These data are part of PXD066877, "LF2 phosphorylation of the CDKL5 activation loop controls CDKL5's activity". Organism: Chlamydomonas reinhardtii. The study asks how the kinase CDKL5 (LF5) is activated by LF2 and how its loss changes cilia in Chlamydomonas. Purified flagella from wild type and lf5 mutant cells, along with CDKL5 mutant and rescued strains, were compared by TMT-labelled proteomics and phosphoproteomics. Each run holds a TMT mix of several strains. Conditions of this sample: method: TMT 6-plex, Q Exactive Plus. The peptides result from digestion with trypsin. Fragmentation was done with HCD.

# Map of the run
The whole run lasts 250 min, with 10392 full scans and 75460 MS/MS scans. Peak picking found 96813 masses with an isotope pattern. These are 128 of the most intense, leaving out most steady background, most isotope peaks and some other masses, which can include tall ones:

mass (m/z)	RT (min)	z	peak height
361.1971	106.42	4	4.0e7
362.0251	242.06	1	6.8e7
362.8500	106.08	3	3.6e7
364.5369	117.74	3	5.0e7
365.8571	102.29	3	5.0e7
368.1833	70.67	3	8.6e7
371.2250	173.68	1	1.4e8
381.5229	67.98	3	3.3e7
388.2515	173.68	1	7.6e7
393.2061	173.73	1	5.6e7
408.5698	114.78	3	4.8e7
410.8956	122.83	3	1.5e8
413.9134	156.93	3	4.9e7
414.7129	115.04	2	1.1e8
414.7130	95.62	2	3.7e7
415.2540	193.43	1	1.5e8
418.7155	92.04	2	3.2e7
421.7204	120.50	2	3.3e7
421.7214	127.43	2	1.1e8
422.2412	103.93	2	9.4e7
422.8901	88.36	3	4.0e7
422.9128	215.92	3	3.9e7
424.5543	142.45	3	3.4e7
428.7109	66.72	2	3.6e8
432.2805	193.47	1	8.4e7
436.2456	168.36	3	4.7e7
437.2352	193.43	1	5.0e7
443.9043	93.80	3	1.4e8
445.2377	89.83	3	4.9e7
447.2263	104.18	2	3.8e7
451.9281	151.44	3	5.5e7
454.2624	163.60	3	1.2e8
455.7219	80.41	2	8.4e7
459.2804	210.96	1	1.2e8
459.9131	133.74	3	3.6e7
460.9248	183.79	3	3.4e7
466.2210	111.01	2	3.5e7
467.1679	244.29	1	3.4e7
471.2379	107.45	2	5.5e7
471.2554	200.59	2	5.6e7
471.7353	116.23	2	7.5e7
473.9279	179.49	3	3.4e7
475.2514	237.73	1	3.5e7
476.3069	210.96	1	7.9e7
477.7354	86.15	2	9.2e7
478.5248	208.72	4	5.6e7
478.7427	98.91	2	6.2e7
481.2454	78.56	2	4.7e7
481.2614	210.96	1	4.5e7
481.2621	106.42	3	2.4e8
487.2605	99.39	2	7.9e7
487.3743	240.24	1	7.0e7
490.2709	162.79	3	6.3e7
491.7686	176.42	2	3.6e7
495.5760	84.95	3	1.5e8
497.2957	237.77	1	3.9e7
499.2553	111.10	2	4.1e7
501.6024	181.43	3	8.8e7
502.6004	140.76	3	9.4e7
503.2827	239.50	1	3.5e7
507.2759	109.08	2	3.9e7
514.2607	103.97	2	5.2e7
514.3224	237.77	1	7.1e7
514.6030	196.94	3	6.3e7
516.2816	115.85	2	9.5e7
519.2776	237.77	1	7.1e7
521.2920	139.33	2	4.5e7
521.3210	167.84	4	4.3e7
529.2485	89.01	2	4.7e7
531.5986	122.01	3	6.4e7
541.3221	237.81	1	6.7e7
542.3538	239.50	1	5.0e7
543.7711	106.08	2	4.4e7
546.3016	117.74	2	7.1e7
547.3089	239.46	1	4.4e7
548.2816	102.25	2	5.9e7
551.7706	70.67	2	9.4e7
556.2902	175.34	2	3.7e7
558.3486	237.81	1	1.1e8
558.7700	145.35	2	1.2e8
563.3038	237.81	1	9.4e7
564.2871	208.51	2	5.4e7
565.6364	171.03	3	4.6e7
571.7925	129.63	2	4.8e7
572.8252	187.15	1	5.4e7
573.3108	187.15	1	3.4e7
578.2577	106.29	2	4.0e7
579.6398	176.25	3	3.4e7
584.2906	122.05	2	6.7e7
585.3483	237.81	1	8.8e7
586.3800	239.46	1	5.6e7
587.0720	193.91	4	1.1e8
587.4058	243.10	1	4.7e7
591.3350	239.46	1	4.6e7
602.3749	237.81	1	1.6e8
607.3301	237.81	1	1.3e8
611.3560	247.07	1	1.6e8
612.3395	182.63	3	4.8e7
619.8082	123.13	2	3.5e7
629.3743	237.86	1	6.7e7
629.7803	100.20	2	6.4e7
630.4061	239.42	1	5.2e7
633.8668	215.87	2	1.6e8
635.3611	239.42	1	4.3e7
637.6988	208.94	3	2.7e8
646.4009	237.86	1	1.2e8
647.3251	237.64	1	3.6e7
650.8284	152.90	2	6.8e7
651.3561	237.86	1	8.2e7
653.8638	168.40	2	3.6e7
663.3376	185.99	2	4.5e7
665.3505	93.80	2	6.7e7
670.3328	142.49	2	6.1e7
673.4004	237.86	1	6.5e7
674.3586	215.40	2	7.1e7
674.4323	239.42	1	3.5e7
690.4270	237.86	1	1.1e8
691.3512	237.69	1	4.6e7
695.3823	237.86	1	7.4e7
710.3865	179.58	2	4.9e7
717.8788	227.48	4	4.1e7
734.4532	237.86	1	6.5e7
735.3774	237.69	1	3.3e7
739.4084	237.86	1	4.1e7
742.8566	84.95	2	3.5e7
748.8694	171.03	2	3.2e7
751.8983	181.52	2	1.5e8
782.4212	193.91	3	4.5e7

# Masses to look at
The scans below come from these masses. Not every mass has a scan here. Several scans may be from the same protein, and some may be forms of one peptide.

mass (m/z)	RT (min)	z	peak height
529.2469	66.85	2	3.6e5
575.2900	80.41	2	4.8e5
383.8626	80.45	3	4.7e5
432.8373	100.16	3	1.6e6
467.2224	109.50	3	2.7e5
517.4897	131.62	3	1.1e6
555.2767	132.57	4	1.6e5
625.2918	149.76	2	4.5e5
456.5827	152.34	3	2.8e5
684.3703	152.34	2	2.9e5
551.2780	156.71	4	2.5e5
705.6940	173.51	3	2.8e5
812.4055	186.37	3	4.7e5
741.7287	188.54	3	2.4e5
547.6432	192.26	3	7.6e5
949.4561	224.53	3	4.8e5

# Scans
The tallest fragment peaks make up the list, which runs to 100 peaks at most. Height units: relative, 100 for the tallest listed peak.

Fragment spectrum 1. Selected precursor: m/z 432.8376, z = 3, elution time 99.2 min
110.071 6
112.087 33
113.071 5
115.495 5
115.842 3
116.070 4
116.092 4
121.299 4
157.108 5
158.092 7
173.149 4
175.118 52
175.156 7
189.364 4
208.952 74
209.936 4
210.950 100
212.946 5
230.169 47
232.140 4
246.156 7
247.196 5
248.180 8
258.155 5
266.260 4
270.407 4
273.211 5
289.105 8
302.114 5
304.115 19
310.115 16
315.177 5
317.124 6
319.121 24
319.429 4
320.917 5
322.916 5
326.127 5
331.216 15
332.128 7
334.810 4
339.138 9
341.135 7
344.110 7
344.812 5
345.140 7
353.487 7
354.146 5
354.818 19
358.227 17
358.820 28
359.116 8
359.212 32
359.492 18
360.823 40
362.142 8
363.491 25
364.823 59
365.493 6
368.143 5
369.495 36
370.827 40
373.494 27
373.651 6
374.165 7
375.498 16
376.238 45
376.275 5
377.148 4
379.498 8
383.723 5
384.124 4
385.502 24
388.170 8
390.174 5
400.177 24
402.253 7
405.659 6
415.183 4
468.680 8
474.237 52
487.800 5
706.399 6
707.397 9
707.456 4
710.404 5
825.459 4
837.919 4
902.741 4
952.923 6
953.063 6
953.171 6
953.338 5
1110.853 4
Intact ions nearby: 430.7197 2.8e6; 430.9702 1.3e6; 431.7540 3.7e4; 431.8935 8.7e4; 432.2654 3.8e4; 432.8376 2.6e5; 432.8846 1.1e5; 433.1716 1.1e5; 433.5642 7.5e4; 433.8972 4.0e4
Putative IDs: no confident match

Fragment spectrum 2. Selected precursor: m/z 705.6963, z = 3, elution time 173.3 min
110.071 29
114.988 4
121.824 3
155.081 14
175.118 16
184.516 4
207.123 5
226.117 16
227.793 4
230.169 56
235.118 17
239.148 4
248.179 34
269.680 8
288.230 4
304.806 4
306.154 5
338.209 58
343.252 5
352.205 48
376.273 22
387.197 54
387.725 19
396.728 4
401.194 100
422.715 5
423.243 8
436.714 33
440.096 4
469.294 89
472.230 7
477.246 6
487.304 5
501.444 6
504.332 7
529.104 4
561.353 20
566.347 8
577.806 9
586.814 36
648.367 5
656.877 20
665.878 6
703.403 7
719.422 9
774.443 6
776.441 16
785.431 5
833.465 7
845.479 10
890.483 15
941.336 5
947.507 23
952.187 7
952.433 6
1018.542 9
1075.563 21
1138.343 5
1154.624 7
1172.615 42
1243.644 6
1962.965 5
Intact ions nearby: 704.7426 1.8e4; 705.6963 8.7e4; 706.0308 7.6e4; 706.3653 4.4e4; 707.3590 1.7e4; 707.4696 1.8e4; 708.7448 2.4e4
Putative IDs: {"(tmt)-IGS(ph)PHAAPGAGGGGGTGQK(tmt)": "99%"}
Peak annotations:
110.071 → immonium H
155.081 → int PG
207.123 → int PH-CO
226.117 → int APG
230.169 → cleaved tag
235.118 → int PH
306.154 → int PHA
343.252 → b1
352.205 → b5-H3PO4 2+
376.273 → y1
387.725 → b6-H3PO4 2+
401.194 → b5 2+
423.243 → b7-H3PO4 2+
436.714 → b6 2+
469.294 → b3-H3PO4
472.230 → b7 2+
487.304 → y2-NH3
504.332 → y2
561.353 → y3
566.347 → b4-H3PO4
577.806 → y12-H2O 2+
586.814 → y12 2+
703.403 → b5-H3PO4
719.422 → y5
774.443 → b6-H3PO4
776.441 → y6
833.465 → y7
845.479 → b7-H3PO4
890.483 → y8
947.507 → y9
1018.542 → y10
1075.563 → y11
1172.615 → y12
1243.644 → y13

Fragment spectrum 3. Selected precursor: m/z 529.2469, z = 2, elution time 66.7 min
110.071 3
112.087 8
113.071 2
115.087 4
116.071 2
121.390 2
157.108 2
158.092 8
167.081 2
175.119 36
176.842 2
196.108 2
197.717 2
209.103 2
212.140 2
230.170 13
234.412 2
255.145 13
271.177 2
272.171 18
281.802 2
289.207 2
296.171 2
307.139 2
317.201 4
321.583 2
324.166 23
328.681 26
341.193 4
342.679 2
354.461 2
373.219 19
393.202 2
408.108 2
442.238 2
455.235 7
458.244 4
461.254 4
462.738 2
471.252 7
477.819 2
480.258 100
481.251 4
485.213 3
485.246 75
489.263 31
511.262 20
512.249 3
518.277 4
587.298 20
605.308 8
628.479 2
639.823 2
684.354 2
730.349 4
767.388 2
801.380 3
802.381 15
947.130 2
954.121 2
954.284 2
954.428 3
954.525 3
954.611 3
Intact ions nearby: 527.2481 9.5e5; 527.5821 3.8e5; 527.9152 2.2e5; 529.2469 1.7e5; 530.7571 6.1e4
Putative IDs: {"(tmt)-SSGGS(ph)PTR": "70%"}
Peak annotations:
112.087 → immonium R-NH3
157.108 → y1-H2O
158.092 → y1-NH3
175.119 → y1
230.170 → cleaved tag
289.207 → a1
317.201 → b1
373.219 → y3
442.238 → y4-H3PO4
461.254 → b3
480.258 → precursor-H3PO4 2+
518.277 → b4
587.298 → b5-H3PO4
684.354 → b6-H3PO4

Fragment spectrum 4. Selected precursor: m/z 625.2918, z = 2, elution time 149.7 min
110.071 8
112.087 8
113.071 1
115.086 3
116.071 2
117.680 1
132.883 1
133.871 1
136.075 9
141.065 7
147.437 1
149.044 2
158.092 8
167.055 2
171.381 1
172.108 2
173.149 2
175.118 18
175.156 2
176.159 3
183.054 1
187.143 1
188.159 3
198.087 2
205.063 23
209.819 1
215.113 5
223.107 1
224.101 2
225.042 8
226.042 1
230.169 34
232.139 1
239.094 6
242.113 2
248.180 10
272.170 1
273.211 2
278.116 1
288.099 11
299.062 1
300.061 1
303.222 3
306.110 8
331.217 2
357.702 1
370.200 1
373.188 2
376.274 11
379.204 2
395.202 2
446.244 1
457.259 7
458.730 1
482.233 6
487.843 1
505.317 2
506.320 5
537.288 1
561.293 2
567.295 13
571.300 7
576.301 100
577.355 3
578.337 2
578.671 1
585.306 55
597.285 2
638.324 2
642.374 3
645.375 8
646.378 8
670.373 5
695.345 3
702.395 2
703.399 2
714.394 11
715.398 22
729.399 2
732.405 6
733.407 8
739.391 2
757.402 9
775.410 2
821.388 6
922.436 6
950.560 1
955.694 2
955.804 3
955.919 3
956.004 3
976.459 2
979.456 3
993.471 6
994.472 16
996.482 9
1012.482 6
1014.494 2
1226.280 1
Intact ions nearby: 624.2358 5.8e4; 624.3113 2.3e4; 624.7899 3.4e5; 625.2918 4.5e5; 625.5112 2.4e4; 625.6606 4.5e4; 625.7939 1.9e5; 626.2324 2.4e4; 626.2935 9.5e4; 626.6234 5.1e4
Putative IDs: {"(tmt)-TGS(ph)GGVSYGR": "98%"}
Peak annotations:
112.087 → immonium R-NH3
136.075 → immonium Y
158.092 → y1-NH3
175.118 → y1
215.113 → y2-NH3
230.169 → cleaved tag
232.139 → y2
303.222 → a1
331.217 → b1
395.202 → y3
457.259 → b3-H3PO4
482.233 → y4
571.300 → b5-H3PO4
576.301 → precursor-H3PO4 2+
638.324 → y6
670.373 → b6-H3PO4
695.345 → y7
757.402 → b7-H3PO4
821.388 → y9-H3PO4

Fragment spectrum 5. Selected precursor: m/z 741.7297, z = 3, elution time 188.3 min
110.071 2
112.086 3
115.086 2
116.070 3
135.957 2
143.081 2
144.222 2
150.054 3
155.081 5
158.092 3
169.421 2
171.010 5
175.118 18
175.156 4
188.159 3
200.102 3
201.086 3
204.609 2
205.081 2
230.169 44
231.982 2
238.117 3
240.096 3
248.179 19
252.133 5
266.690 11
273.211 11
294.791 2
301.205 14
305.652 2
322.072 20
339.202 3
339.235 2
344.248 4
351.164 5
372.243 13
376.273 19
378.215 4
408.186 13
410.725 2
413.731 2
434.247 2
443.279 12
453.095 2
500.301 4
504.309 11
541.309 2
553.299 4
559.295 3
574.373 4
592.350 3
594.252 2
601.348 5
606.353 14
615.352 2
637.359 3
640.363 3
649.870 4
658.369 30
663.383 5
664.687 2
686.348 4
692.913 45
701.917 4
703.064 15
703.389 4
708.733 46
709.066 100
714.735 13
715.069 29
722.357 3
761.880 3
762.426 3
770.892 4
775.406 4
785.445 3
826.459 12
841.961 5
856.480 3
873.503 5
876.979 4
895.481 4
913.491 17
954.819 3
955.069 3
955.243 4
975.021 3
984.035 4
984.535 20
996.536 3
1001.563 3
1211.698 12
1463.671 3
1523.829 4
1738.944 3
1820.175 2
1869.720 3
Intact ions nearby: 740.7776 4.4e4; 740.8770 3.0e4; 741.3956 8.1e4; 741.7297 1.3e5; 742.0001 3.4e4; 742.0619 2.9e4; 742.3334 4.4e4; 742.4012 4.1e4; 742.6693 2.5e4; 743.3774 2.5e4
Putative IDs: {"(tmt)-AAAGTGPASPLQASNS(ph)K(tmt)R as its M+1 isotope": "50%", "(tmt)-AAAGTGPASPLQAS(ph)NSK(tmt)R as its M+1 isotope": "45%"}
Peak annotations for the first candidate:
112.086 → immonium R-NH3
158.092 → y1-NH3
175.118 → y1
200.102 → int AAG
230.169 → cleaved tag
266.690 → y2 2+
273.211 → a1
301.205 → b1
339.202 → int PLQ
344.248 → a2
372.243 → b2
443.279 → b3
500.301 → b4
601.348 → b5
606.353 → y9-H3PO4 2+
640.363 → b6-H2O
649.870 → y10-H3PO4 2+
658.369 → b6
708.733 → precursor-H3PO4 3+
709.066 → precursor-H3PO4 3+ isotope
762.426 → y13-H3PO4 2+
826.459 → b8
873.503 → y6-H3PO4
876.979 → y16-H3PO4 2+
895.481 → b9-H2O
913.491 → b9
1001.563 → y7-H3PO4
1211.698 → y9-H3PO4

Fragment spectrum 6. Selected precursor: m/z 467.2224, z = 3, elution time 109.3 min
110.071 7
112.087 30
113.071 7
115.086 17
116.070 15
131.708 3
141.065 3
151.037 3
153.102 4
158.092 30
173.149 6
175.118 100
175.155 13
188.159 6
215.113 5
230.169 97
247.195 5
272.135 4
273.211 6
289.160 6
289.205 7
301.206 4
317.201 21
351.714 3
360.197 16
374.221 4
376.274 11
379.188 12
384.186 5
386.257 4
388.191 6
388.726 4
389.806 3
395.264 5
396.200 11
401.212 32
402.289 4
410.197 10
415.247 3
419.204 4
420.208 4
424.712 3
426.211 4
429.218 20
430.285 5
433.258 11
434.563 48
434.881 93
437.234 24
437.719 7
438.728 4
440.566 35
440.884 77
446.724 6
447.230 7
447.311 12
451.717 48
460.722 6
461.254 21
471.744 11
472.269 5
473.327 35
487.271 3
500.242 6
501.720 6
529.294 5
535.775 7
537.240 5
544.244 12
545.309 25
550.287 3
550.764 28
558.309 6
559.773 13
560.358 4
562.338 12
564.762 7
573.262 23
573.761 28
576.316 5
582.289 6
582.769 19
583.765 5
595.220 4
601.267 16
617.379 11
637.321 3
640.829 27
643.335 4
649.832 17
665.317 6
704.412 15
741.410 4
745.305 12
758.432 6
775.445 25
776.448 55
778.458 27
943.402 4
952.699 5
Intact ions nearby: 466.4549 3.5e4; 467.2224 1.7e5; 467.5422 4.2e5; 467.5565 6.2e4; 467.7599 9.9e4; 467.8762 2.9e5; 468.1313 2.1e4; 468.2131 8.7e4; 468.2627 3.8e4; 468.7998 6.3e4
Putative IDs: {"(tmt)-SLDRGDS(ph)AGGR": "99%"}
Peak annotations:
112.087 → immonium R-NH3
158.092 → y1-NH3
175.118 → y1
215.113 → y2-NH3
230.169 → cleaved tag
272.135 → y3-NH3
289.160 → y3
289.205 → a1
317.201 → b1
360.197 → y4
379.188 → y8-H3PO4 2+
402.289 → a2
429.218 → y5-H3PO4
430.285 → b2
434.563 → precursor-H3PO4 3+
437.234 → b6 2+
471.744 → b7-H3PO4 2+
535.775 → b9-H3PO4 2+
544.244 → y6-H3PO4
545.309 → b3
601.267 → y7-H3PO4
741.410 → b5-NH3
758.432 → b5

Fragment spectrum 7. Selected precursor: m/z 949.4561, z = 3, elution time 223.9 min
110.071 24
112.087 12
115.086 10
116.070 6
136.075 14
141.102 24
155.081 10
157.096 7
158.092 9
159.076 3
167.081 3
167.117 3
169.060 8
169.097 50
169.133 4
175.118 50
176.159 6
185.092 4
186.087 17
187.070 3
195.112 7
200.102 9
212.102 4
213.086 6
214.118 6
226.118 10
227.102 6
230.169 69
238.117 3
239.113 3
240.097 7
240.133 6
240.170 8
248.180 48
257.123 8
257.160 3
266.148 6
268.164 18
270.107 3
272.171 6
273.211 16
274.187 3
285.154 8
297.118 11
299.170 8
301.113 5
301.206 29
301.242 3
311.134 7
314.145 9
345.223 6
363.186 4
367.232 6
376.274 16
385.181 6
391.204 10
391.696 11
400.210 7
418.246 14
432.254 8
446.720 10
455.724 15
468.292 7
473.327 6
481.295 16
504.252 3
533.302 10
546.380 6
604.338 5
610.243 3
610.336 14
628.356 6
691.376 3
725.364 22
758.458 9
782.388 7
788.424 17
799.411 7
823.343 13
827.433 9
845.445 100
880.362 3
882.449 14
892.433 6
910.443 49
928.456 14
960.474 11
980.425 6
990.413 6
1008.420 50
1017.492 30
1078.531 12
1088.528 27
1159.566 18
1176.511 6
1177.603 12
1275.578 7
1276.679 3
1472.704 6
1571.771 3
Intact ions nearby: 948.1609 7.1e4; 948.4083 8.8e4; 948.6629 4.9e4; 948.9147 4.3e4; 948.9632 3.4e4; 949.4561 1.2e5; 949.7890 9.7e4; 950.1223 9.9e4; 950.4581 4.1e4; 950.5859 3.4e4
Putative IDs: {"(tmt)-APT(ph)EDGQPAVVGQQAAGDGPSATSAVR": "99%"}
Peak annotations:
112.087 → immonium R-NH3
141.102 → int PA-CO
155.081 → int GP
157.096 → int VG
158.092 → y1-NH3
159.076 → int SA
167.081 → int PS-H2O
169.097 → int PA
175.118 → y1
185.092 → int PS
186.087 → int GQ
200.102 → int QA
226.118 → int QP
230.169 → cleaved tag
257.123 → int QQ
257.160 → y2-NH3
268.164 → int PAV
270.107 → int DGP
273.211 → a1
274.187 → y2
285.154 → int VGQ
301.113 → int DGQ
301.206 → b1
314.145 → int GQQ
345.223 → y3
367.232 → int PAVV
385.181 → int GQQA
432.254 → y4
481.295 → b3-H3PO4
533.302 → y5
604.338 → y6
610.336 → b4-H3PO4
691.376 → y7
725.364 → b5-H3PO4
782.388 → b6-H3PO4
788.424 → y8
823.343 → b5
827.433 → y9-H2O
845.445 → y9
880.362 → b6
910.443 → b7-H3PO4
960.474 → y10
980.425 → a7
990.413 → b7-H2O
1008.420 → b7
1017.492 → y11
1078.531 → b9-H3PO4
1088.528 → y12
1159.566 → y13
1176.511 → b9
1177.603 → b10-H3PO4
1275.578 → b10
1276.679 → b11-H3PO4
1472.704 → y16
1571.771 → y17

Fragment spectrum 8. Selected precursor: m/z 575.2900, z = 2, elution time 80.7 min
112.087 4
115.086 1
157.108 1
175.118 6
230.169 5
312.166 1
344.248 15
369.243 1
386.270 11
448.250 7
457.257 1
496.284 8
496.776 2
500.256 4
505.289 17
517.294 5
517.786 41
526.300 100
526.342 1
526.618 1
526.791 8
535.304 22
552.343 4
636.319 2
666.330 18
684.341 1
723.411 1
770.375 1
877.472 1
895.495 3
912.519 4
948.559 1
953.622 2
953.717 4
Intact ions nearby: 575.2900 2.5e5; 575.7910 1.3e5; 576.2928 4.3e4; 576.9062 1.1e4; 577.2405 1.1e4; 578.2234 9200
Putative IDs: {"(tmt)-RPS(ph)GGGPGR": "99%"}
Peak annotations:
112.087 → immonium R-NH3
157.108 → y1-H2O
175.118 → y1
230.169 → cleaved tag
312.166 → y3-NH3
386.270 → b1
500.256 → y6
526.300 → precursor-H3PO4 2+
552.343 → b3-H3PO4
666.330 → y8-H3PO4
723.411 → b6-H3PO4
877.472 → b8-H3PO4

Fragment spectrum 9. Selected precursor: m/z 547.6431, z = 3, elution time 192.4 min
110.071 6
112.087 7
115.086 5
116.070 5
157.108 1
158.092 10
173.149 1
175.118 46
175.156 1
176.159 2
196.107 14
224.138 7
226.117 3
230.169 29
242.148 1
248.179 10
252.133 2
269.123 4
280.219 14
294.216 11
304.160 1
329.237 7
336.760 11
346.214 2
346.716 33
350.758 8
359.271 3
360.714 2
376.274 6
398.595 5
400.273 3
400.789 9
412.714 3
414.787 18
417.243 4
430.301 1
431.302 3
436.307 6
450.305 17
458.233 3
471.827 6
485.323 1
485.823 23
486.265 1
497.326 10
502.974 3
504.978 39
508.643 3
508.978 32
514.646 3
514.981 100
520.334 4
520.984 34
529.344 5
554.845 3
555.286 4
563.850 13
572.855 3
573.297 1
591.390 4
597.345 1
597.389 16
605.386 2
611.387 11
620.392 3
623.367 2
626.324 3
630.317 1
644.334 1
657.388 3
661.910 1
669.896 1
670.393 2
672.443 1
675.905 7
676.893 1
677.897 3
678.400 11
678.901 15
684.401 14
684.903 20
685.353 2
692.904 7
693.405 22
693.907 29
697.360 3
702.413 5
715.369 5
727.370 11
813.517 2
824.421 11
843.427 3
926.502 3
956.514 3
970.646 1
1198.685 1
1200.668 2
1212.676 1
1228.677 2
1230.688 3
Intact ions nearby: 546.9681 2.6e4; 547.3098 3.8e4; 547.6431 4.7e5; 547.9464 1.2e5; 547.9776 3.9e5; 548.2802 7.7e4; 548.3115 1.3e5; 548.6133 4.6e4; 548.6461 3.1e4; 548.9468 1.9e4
Putative IDs: {"(tmt)-K(tmt)LQAASS(ph)LER": "80%", "(tmt)-K(tmt)LQAAS(ph)SLER": "20%"}
Peak annotations for the first candidate:
112.087 → immonium R-NH3
157.108 → y1-H2O
158.092 → y1-NH3
175.118 → y1
230.169 → cleaved tag
294.216 → b1 2+
304.160 → y2
350.758 → b2 2+
414.787 → b3 2+
417.243 → y3
450.305 → b4 2+
485.823 → b5 2+
486.265 → y4-H3PO4
514.981 → precursor-H3PO4 3+
520.334 → b6-H2O 2+
529.344 → b6 2+
563.850 → b7-H3PO4 2+
573.297 → y5-H3PO4
620.392 → b8-H3PO4 2+
644.334 → y6-H3PO4
715.369 → y7-H3PO4
843.427 → y8-H3PO4
956.514 → y9-H3PO4
970.646 → b5

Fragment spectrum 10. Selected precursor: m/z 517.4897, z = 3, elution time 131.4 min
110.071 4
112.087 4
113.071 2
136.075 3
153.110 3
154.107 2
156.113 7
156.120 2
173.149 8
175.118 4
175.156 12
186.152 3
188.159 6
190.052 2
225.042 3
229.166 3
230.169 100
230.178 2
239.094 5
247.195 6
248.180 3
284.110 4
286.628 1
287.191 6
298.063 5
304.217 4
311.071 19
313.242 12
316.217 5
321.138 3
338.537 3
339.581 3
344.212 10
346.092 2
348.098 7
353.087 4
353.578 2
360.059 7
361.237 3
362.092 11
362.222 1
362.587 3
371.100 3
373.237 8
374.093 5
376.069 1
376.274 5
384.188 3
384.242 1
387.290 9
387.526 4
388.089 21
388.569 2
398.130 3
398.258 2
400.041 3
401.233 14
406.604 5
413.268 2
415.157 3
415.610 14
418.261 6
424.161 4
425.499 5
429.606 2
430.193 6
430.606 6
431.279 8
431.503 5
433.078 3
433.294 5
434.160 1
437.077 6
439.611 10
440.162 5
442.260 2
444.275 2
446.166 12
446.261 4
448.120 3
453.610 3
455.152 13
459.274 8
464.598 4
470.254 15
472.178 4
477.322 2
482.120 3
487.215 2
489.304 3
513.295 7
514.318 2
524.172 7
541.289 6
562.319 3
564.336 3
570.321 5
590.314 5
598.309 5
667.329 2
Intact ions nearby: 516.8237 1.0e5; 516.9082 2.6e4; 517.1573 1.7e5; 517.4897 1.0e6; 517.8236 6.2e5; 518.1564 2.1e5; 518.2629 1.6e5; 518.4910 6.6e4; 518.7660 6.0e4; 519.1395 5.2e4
Putative IDs: not identified

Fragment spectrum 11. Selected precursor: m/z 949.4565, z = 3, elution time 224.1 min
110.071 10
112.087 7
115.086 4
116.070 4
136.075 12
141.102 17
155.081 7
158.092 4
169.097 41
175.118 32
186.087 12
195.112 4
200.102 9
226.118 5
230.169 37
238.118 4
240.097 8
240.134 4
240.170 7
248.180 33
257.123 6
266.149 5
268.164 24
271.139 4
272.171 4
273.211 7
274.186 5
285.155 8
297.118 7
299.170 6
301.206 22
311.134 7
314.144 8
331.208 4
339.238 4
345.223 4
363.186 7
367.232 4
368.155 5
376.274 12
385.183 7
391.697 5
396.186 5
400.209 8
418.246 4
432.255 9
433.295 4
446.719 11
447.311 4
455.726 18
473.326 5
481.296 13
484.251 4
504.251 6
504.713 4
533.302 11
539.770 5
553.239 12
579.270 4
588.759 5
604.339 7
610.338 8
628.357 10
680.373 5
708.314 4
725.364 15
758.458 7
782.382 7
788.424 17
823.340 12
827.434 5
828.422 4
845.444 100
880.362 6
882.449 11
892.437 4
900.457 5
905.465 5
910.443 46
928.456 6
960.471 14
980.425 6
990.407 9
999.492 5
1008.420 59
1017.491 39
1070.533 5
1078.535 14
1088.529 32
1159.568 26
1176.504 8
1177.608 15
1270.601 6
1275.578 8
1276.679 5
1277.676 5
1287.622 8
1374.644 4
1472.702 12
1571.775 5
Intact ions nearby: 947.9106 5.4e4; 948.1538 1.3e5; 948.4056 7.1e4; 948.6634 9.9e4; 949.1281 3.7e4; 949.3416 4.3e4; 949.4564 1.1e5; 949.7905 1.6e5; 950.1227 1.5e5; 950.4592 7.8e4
Same precursor as scan 7 and at about the same time. Recurring here: that scan's y8, y9, y10, y11, y12, y13, y16 and y17.
Putative IDs: {"(tmt)-APT(ph)EDGQPAVVGQQAAGDGPSATSAVR": "99%"}
Peak annotations:
112.087 → immonium R-NH3
141.102 → int PA-CO
155.081 → int GP
158.092 → y1-NH3
169.097 → int PA
175.118 → y1
186.087 → int GQ
200.102 → int QA
226.118 → int QP
230.169 → cleaved tag
257.123 → int QQ
268.164 → int PAV
271.139 → int QAA
273.211 → a1
274.186 → y2
285.155 → int VGQ
301.206 → b1
314.144 → int GQQ
345.223 → y3
367.232 → int PAVV
385.183 → int GQQA
432.255 → y4
481.296 → b3-H3PO4
533.302 → y5
579.270 → b3
604.339 → y6
610.338 → b4-H3PO4
708.314 → b4
725.364 → b5-H3PO4
782.382 → b6-H3PO4
788.424 → y8
823.340 → b5
827.434 → y9-H2O
828.422 → y9-NH3
845.444 → y9
880.362 → b6
910.443 → b7-H3PO4
960.471 → y10
980.425 → a7
990.407 → b7-H2O
1008.420 → b7
1017.491 → y11
1078.535 → b9-H3PO4
1088.529 → y12
1159.568 → y13
1176.504 → b9
1177.608 → b10-H3PO4
1270.601 → y14-NH3
1275.578 → b10
1276.679 → b11-H3PO4
1277.676 → b11-H3PO4 isotope
1287.622 → y14
1374.644 → b11
1472.702 → y16
1571.775 → y17

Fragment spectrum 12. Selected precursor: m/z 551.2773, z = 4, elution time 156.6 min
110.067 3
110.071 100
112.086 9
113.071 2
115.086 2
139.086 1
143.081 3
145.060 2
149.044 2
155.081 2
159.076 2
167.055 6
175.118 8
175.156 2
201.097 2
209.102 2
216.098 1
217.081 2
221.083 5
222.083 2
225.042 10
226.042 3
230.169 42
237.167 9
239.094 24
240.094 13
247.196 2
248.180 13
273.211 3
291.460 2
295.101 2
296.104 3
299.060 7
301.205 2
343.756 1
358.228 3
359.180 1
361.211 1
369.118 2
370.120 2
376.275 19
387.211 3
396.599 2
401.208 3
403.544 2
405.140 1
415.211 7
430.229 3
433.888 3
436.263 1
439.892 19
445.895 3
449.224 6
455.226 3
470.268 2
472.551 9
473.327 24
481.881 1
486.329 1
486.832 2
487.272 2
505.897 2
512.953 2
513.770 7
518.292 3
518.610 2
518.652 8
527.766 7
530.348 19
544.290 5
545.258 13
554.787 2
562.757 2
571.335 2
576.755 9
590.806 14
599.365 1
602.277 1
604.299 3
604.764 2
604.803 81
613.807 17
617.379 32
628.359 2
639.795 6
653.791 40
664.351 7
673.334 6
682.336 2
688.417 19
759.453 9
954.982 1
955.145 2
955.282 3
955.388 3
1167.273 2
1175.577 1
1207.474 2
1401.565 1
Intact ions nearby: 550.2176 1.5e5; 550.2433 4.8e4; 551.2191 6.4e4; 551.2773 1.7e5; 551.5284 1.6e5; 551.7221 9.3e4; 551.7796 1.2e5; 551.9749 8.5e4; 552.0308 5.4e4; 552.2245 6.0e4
Putative IDs: {"(tmt)-MS(ph)N(deam)GARPGAPGHAASGPK(tmt)": "80%"}
Peak annotations:
110.071 → immonium H
112.086 → immonium R-NH3
115.086 → int AA-CO
143.081 → int AA
145.060 → int SG
155.081 → int PG
159.076 → int AS
209.102 → int HA
216.098 → int ASG
230.169 → cleaved tag
237.167 → y2 2+
361.211 → b1
376.275 → y1
415.211 → b6-H3PO4 2+
430.229 → b2-H3PO4
473.327 → y2
481.881 → b12 3+
527.766 → b9-H3PO4 2+
530.348 → y3
545.258 → b3-H3PO4
576.755 → b9 2+
599.365 → y4-H2O
602.277 → b4-H3PO4
604.803 → b11-H3PO4 2+
617.379 → y4
653.791 → b11 2+
673.334 → b12-H3PO4 2+
688.417 → y5
759.453 → y6

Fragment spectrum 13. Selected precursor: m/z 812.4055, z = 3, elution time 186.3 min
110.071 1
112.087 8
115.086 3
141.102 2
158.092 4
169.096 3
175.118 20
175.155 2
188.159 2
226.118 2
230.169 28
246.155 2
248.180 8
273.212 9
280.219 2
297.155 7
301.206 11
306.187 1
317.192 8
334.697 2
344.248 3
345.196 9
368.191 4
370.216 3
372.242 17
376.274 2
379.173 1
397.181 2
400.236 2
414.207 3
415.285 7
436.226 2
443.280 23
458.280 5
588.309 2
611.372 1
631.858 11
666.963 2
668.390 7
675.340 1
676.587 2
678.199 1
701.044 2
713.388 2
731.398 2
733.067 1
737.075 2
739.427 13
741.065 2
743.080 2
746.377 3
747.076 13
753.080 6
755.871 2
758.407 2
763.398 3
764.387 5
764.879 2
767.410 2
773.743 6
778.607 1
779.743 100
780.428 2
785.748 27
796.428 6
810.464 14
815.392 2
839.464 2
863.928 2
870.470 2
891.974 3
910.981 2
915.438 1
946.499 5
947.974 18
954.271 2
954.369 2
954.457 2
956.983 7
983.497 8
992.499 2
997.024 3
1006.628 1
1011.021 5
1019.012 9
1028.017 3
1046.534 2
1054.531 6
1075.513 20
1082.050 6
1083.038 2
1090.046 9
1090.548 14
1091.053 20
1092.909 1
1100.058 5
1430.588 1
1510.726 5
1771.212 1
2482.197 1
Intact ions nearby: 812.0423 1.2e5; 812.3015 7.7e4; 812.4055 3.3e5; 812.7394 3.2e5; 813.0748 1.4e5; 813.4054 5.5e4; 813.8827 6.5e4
Putative IDs: {"(tmt)-AAAPAGAAPAQRPYS(ph)ASAAEAAR": "99%"}
Peak annotations:
112.087 → immonium R-NH3
141.102 → int AP-CO
158.092 → y1-NH3
169.096 → int AP
175.118 → y1
226.118 → int PAG
230.169 → cleaved tag
246.155 → y2
273.212 → a1
297.155 → int PAQ
301.206 → b1
317.192 → y3
344.248 → a2
368.191 → int APAQ
372.242 → b2
415.285 → a3
443.280 → b3
588.309 → y6
611.372 → b5
631.858 → b12 2+
668.390 → b6
675.340 → y7
739.427 → b7
746.377 → y8
764.387 → y15-H3PO4 2+
779.743 → precursor-H3PO4 3+
796.428 → b15-H3PO4 2+
810.464 → b8
815.392 → y9-H3PO4
863.928 → y18-H3PO4 2+
910.981 → b18-H3PO4 2+
915.438 → b17-H2O 2+
946.499 → b19-H3PO4 2+
947.974 → y20-H3PO4 2+
983.497 → y21-H3PO4 2+
1011.021 → b20-H3PO4 2+
1019.012 → y22-H3PO4 2+
1046.534 → b21-H3PO4 2+
1075.513 → y11-H3PO4
1082.050 → b22-H3PO4 2+

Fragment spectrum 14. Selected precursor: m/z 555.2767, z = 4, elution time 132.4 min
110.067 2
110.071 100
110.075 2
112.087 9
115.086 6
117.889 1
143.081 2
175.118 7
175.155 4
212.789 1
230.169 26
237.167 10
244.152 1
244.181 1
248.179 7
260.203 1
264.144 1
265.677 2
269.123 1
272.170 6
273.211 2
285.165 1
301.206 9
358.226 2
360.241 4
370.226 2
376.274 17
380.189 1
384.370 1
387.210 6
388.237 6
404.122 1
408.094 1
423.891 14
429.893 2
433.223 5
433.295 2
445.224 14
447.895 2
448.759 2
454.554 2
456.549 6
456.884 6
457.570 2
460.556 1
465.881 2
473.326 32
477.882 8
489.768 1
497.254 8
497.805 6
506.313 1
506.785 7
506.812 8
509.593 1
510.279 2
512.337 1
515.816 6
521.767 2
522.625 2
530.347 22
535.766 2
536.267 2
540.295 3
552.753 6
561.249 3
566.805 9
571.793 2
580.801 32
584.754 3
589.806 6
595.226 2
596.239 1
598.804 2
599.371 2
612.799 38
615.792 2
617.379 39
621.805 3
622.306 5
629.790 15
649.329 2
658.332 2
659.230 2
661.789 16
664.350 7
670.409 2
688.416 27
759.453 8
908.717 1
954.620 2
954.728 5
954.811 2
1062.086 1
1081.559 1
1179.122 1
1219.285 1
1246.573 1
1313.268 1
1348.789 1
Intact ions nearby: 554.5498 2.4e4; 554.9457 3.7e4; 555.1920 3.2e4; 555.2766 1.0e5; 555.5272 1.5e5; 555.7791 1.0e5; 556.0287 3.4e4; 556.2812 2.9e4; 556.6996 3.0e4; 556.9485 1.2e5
Putative IDs: {"(tmt)-M(ox)S(ph)N(deam)GARPGAPGHAASGPK(tmt)": "70%"}
Peak annotations:
110.071 → immonium H
112.087 → immonium R-NH3
115.086 → int AA-CO
143.081 → int AA
230.169 → cleaved tag
237.167 → y2 2+
265.677 → y3 2+
285.165 → int GAR
376.274 → y1
380.189 → int PGAPG
448.759 → y7 2+
473.326 → y2
512.337 → y3-H2O
530.347 → y3
535.766 → b9-H3PO4 2+
536.267 → b9-H3PO4 2+ isotope
561.249 → b3-H3PO4
584.754 → b9 2+
595.226 → b3-CH4SO
599.371 → y4-H2O
612.799 → b11-H3PO4 2+
617.379 → y4
659.230 → b3
661.789 → b11 2+
670.409 → y5-H2O
688.416 → y5
759.453 → y6

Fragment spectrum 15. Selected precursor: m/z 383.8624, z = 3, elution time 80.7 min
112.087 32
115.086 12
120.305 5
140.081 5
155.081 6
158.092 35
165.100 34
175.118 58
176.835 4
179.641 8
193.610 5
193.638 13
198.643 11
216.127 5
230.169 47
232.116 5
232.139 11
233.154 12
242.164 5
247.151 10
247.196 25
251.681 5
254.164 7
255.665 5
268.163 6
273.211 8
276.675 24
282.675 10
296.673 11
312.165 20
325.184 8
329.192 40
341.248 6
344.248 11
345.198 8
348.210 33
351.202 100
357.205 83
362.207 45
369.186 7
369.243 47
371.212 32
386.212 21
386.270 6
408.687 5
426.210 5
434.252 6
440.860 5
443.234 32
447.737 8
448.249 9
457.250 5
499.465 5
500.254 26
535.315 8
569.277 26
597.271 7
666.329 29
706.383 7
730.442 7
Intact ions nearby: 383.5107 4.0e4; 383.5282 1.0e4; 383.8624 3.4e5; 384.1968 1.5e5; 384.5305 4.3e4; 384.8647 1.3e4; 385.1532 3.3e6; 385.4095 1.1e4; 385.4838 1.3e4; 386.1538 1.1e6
Same neutral mass as scan 8, in a different charge state and at about the same time. Shared peaks include scan 8's b1, y1 and y6.
Putative IDs: {"(tmt)-RPS(ph)GGGPGR": "99%"}
Peak annotations:
112.087 → immonium R-NH3
155.081 → int GP
158.092 → y1-NH3
165.100 → y3 2+
175.118 → y1
193.610 → y4 2+
193.638 → b1 2+
230.169 → cleaved tag
232.139 → y2
242.164 → b2 2+
276.675 → b3-H3PO4 2+
312.165 → y3-NH3
329.192 → y3
351.202 → precursor-H3PO4 3+
362.207 → b6-H3PO4 2+
369.186 → y4-NH3
386.212 → y4
386.270 → b1
426.210 → y5-NH3
443.234 → y5
500.254 → y6
569.277 → y7-H3PO4
666.329 → y8-H3PO4

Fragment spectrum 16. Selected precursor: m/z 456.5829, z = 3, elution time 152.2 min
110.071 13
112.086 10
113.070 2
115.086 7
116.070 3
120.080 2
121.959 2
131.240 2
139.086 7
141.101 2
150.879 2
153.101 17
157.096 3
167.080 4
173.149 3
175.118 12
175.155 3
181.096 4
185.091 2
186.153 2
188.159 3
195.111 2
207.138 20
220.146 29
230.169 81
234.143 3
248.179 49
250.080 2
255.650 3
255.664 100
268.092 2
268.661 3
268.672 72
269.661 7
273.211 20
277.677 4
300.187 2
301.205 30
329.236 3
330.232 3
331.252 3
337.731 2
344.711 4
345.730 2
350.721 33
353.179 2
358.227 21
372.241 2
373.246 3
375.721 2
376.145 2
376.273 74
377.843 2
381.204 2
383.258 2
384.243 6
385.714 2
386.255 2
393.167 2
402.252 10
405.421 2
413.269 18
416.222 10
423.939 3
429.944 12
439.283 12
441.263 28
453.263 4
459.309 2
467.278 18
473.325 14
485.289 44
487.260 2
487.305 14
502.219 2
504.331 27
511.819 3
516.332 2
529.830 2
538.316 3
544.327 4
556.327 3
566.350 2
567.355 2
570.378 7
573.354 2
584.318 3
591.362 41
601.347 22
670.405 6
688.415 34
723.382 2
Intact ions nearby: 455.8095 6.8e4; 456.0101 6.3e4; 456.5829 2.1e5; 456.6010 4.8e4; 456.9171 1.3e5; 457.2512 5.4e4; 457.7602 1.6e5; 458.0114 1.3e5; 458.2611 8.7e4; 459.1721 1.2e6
Putative IDs: {"(tmt)-ATT(ph)PPSQK(tmt)": "98%"}
Peak annotations:
230.169 → cleaved tag
273.211 → a1
301.205 → b1
344.711 → y4 2+
376.273 → y1
384.243 → b2-H2O
402.252 → b2
485.289 → b3-H3PO4
487.305 → y2-NH3
504.331 → y2
573.354 → y3-H2O
591.362 → y3
670.405 → y4-H2O
688.415 → y4

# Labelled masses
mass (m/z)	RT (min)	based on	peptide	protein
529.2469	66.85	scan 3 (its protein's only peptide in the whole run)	(tmt)-SSGGS(ph)PTR (uncertain)	Uncharacterized protein (A0A2K3DY51), if the peptide is right (rests on one peptide)
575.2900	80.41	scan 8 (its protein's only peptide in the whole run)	(tmt)-RPS(ph)GGGPGR	Flagellar associated protein (A0A2K3DYF5) (rests on one peptide)
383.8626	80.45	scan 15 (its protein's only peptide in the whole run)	(tmt)-RPS(ph)GGGPGR	Flagellar associated protein (A0A2K3DYF5) (rests on one peptide)
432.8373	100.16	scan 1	unknown	-
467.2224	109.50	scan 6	(tmt)-SLDRGDS(ph)AGGR	Uncharacterized protein (A0A2K3CQQ8)
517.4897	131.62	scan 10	unknown	-
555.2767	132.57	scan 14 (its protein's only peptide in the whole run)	(tmt)-M(ox)S(ph)N(deam)GARPGAPGHAASGPK(tmt) (uncertain)	Uncharacterized protein (A0A2K3D9Y6), if the peptide is right (rests on one peptide)
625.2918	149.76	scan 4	(tmt)-TGS(ph)GGVSYGR	Uncharacterized protein (A0A2K3E3S9)
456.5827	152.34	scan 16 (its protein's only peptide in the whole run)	(tmt)-ATT(ph)PPSQK(tmt)	Uncharacterized protein (A0A2K3CRB9) (rests on one peptide)
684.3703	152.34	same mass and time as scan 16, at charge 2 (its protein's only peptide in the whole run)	(tmt)-ATT(ph)PPSQK(tmt)	Uncharacterized protein (A0A2K3CRB9) (rests on one peptide)
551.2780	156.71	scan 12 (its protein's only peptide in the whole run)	(tmt)-MS(ph)N(deam)GARPGAPGHAASGPK(tmt) (uncertain)	Uncharacterized protein (A0A2K3D9Y6), if the peptide is right (rests on one peptide)
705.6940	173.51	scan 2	(tmt)-IGS(ph)PHAAPGAGGGGGTGQK(tmt)	Uncharacterized protein (A0A2K3E3S9)
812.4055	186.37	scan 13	(tmt)-AAAPAGAAPAQRPYS(ph)ASAAEAAR	Uncharacterized protein (A0A2K3CQQ8)
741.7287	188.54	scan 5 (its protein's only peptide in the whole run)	(tmt)-AAAGTGPASPLQASNS(ph)K(tmt)R as its M+1 isotope (site uncertain)	Uncharacterized protein (A0A2K3D9Y6) (rests on one peptide)
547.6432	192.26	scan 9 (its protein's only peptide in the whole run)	(tmt)-K(tmt)LQAASS(ph)LER (site uncertain)	Uncharacterized protein (A0A2K3D9Y6) (rests on one peptide)
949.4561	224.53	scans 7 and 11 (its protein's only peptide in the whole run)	(tmt)-APT(ph)EDGQPAVVGQQAAGDGPSATSAVR	Heterokaryon incompatibility domain-containing protein (A0A2K3DS63) (rests on one peptide)

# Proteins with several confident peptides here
- Scans 2 and 4: 2 peptides of Uncharacterized protein (CHLRE_02g145628v5, A0A2K3E3S9). These scans cover residues 277-286 and 918-936 of its 978 residues.
- Scans 5 and 9: 2 peptides of Uncharacterized protein (CHLRE_10g432450v5, A0A2K3D9Y6). These scans cover residues 725-742 and 807-816 of its 1577 residues. Scans 12 and 14 may belong here too.
- Scans 6 and 13: 2 peptides of Uncharacterized protein (CHLRE_17g727050v5, A0A2K3CQQ8). These scans cover residues 519-529 and 697-719 of its 1306 residues.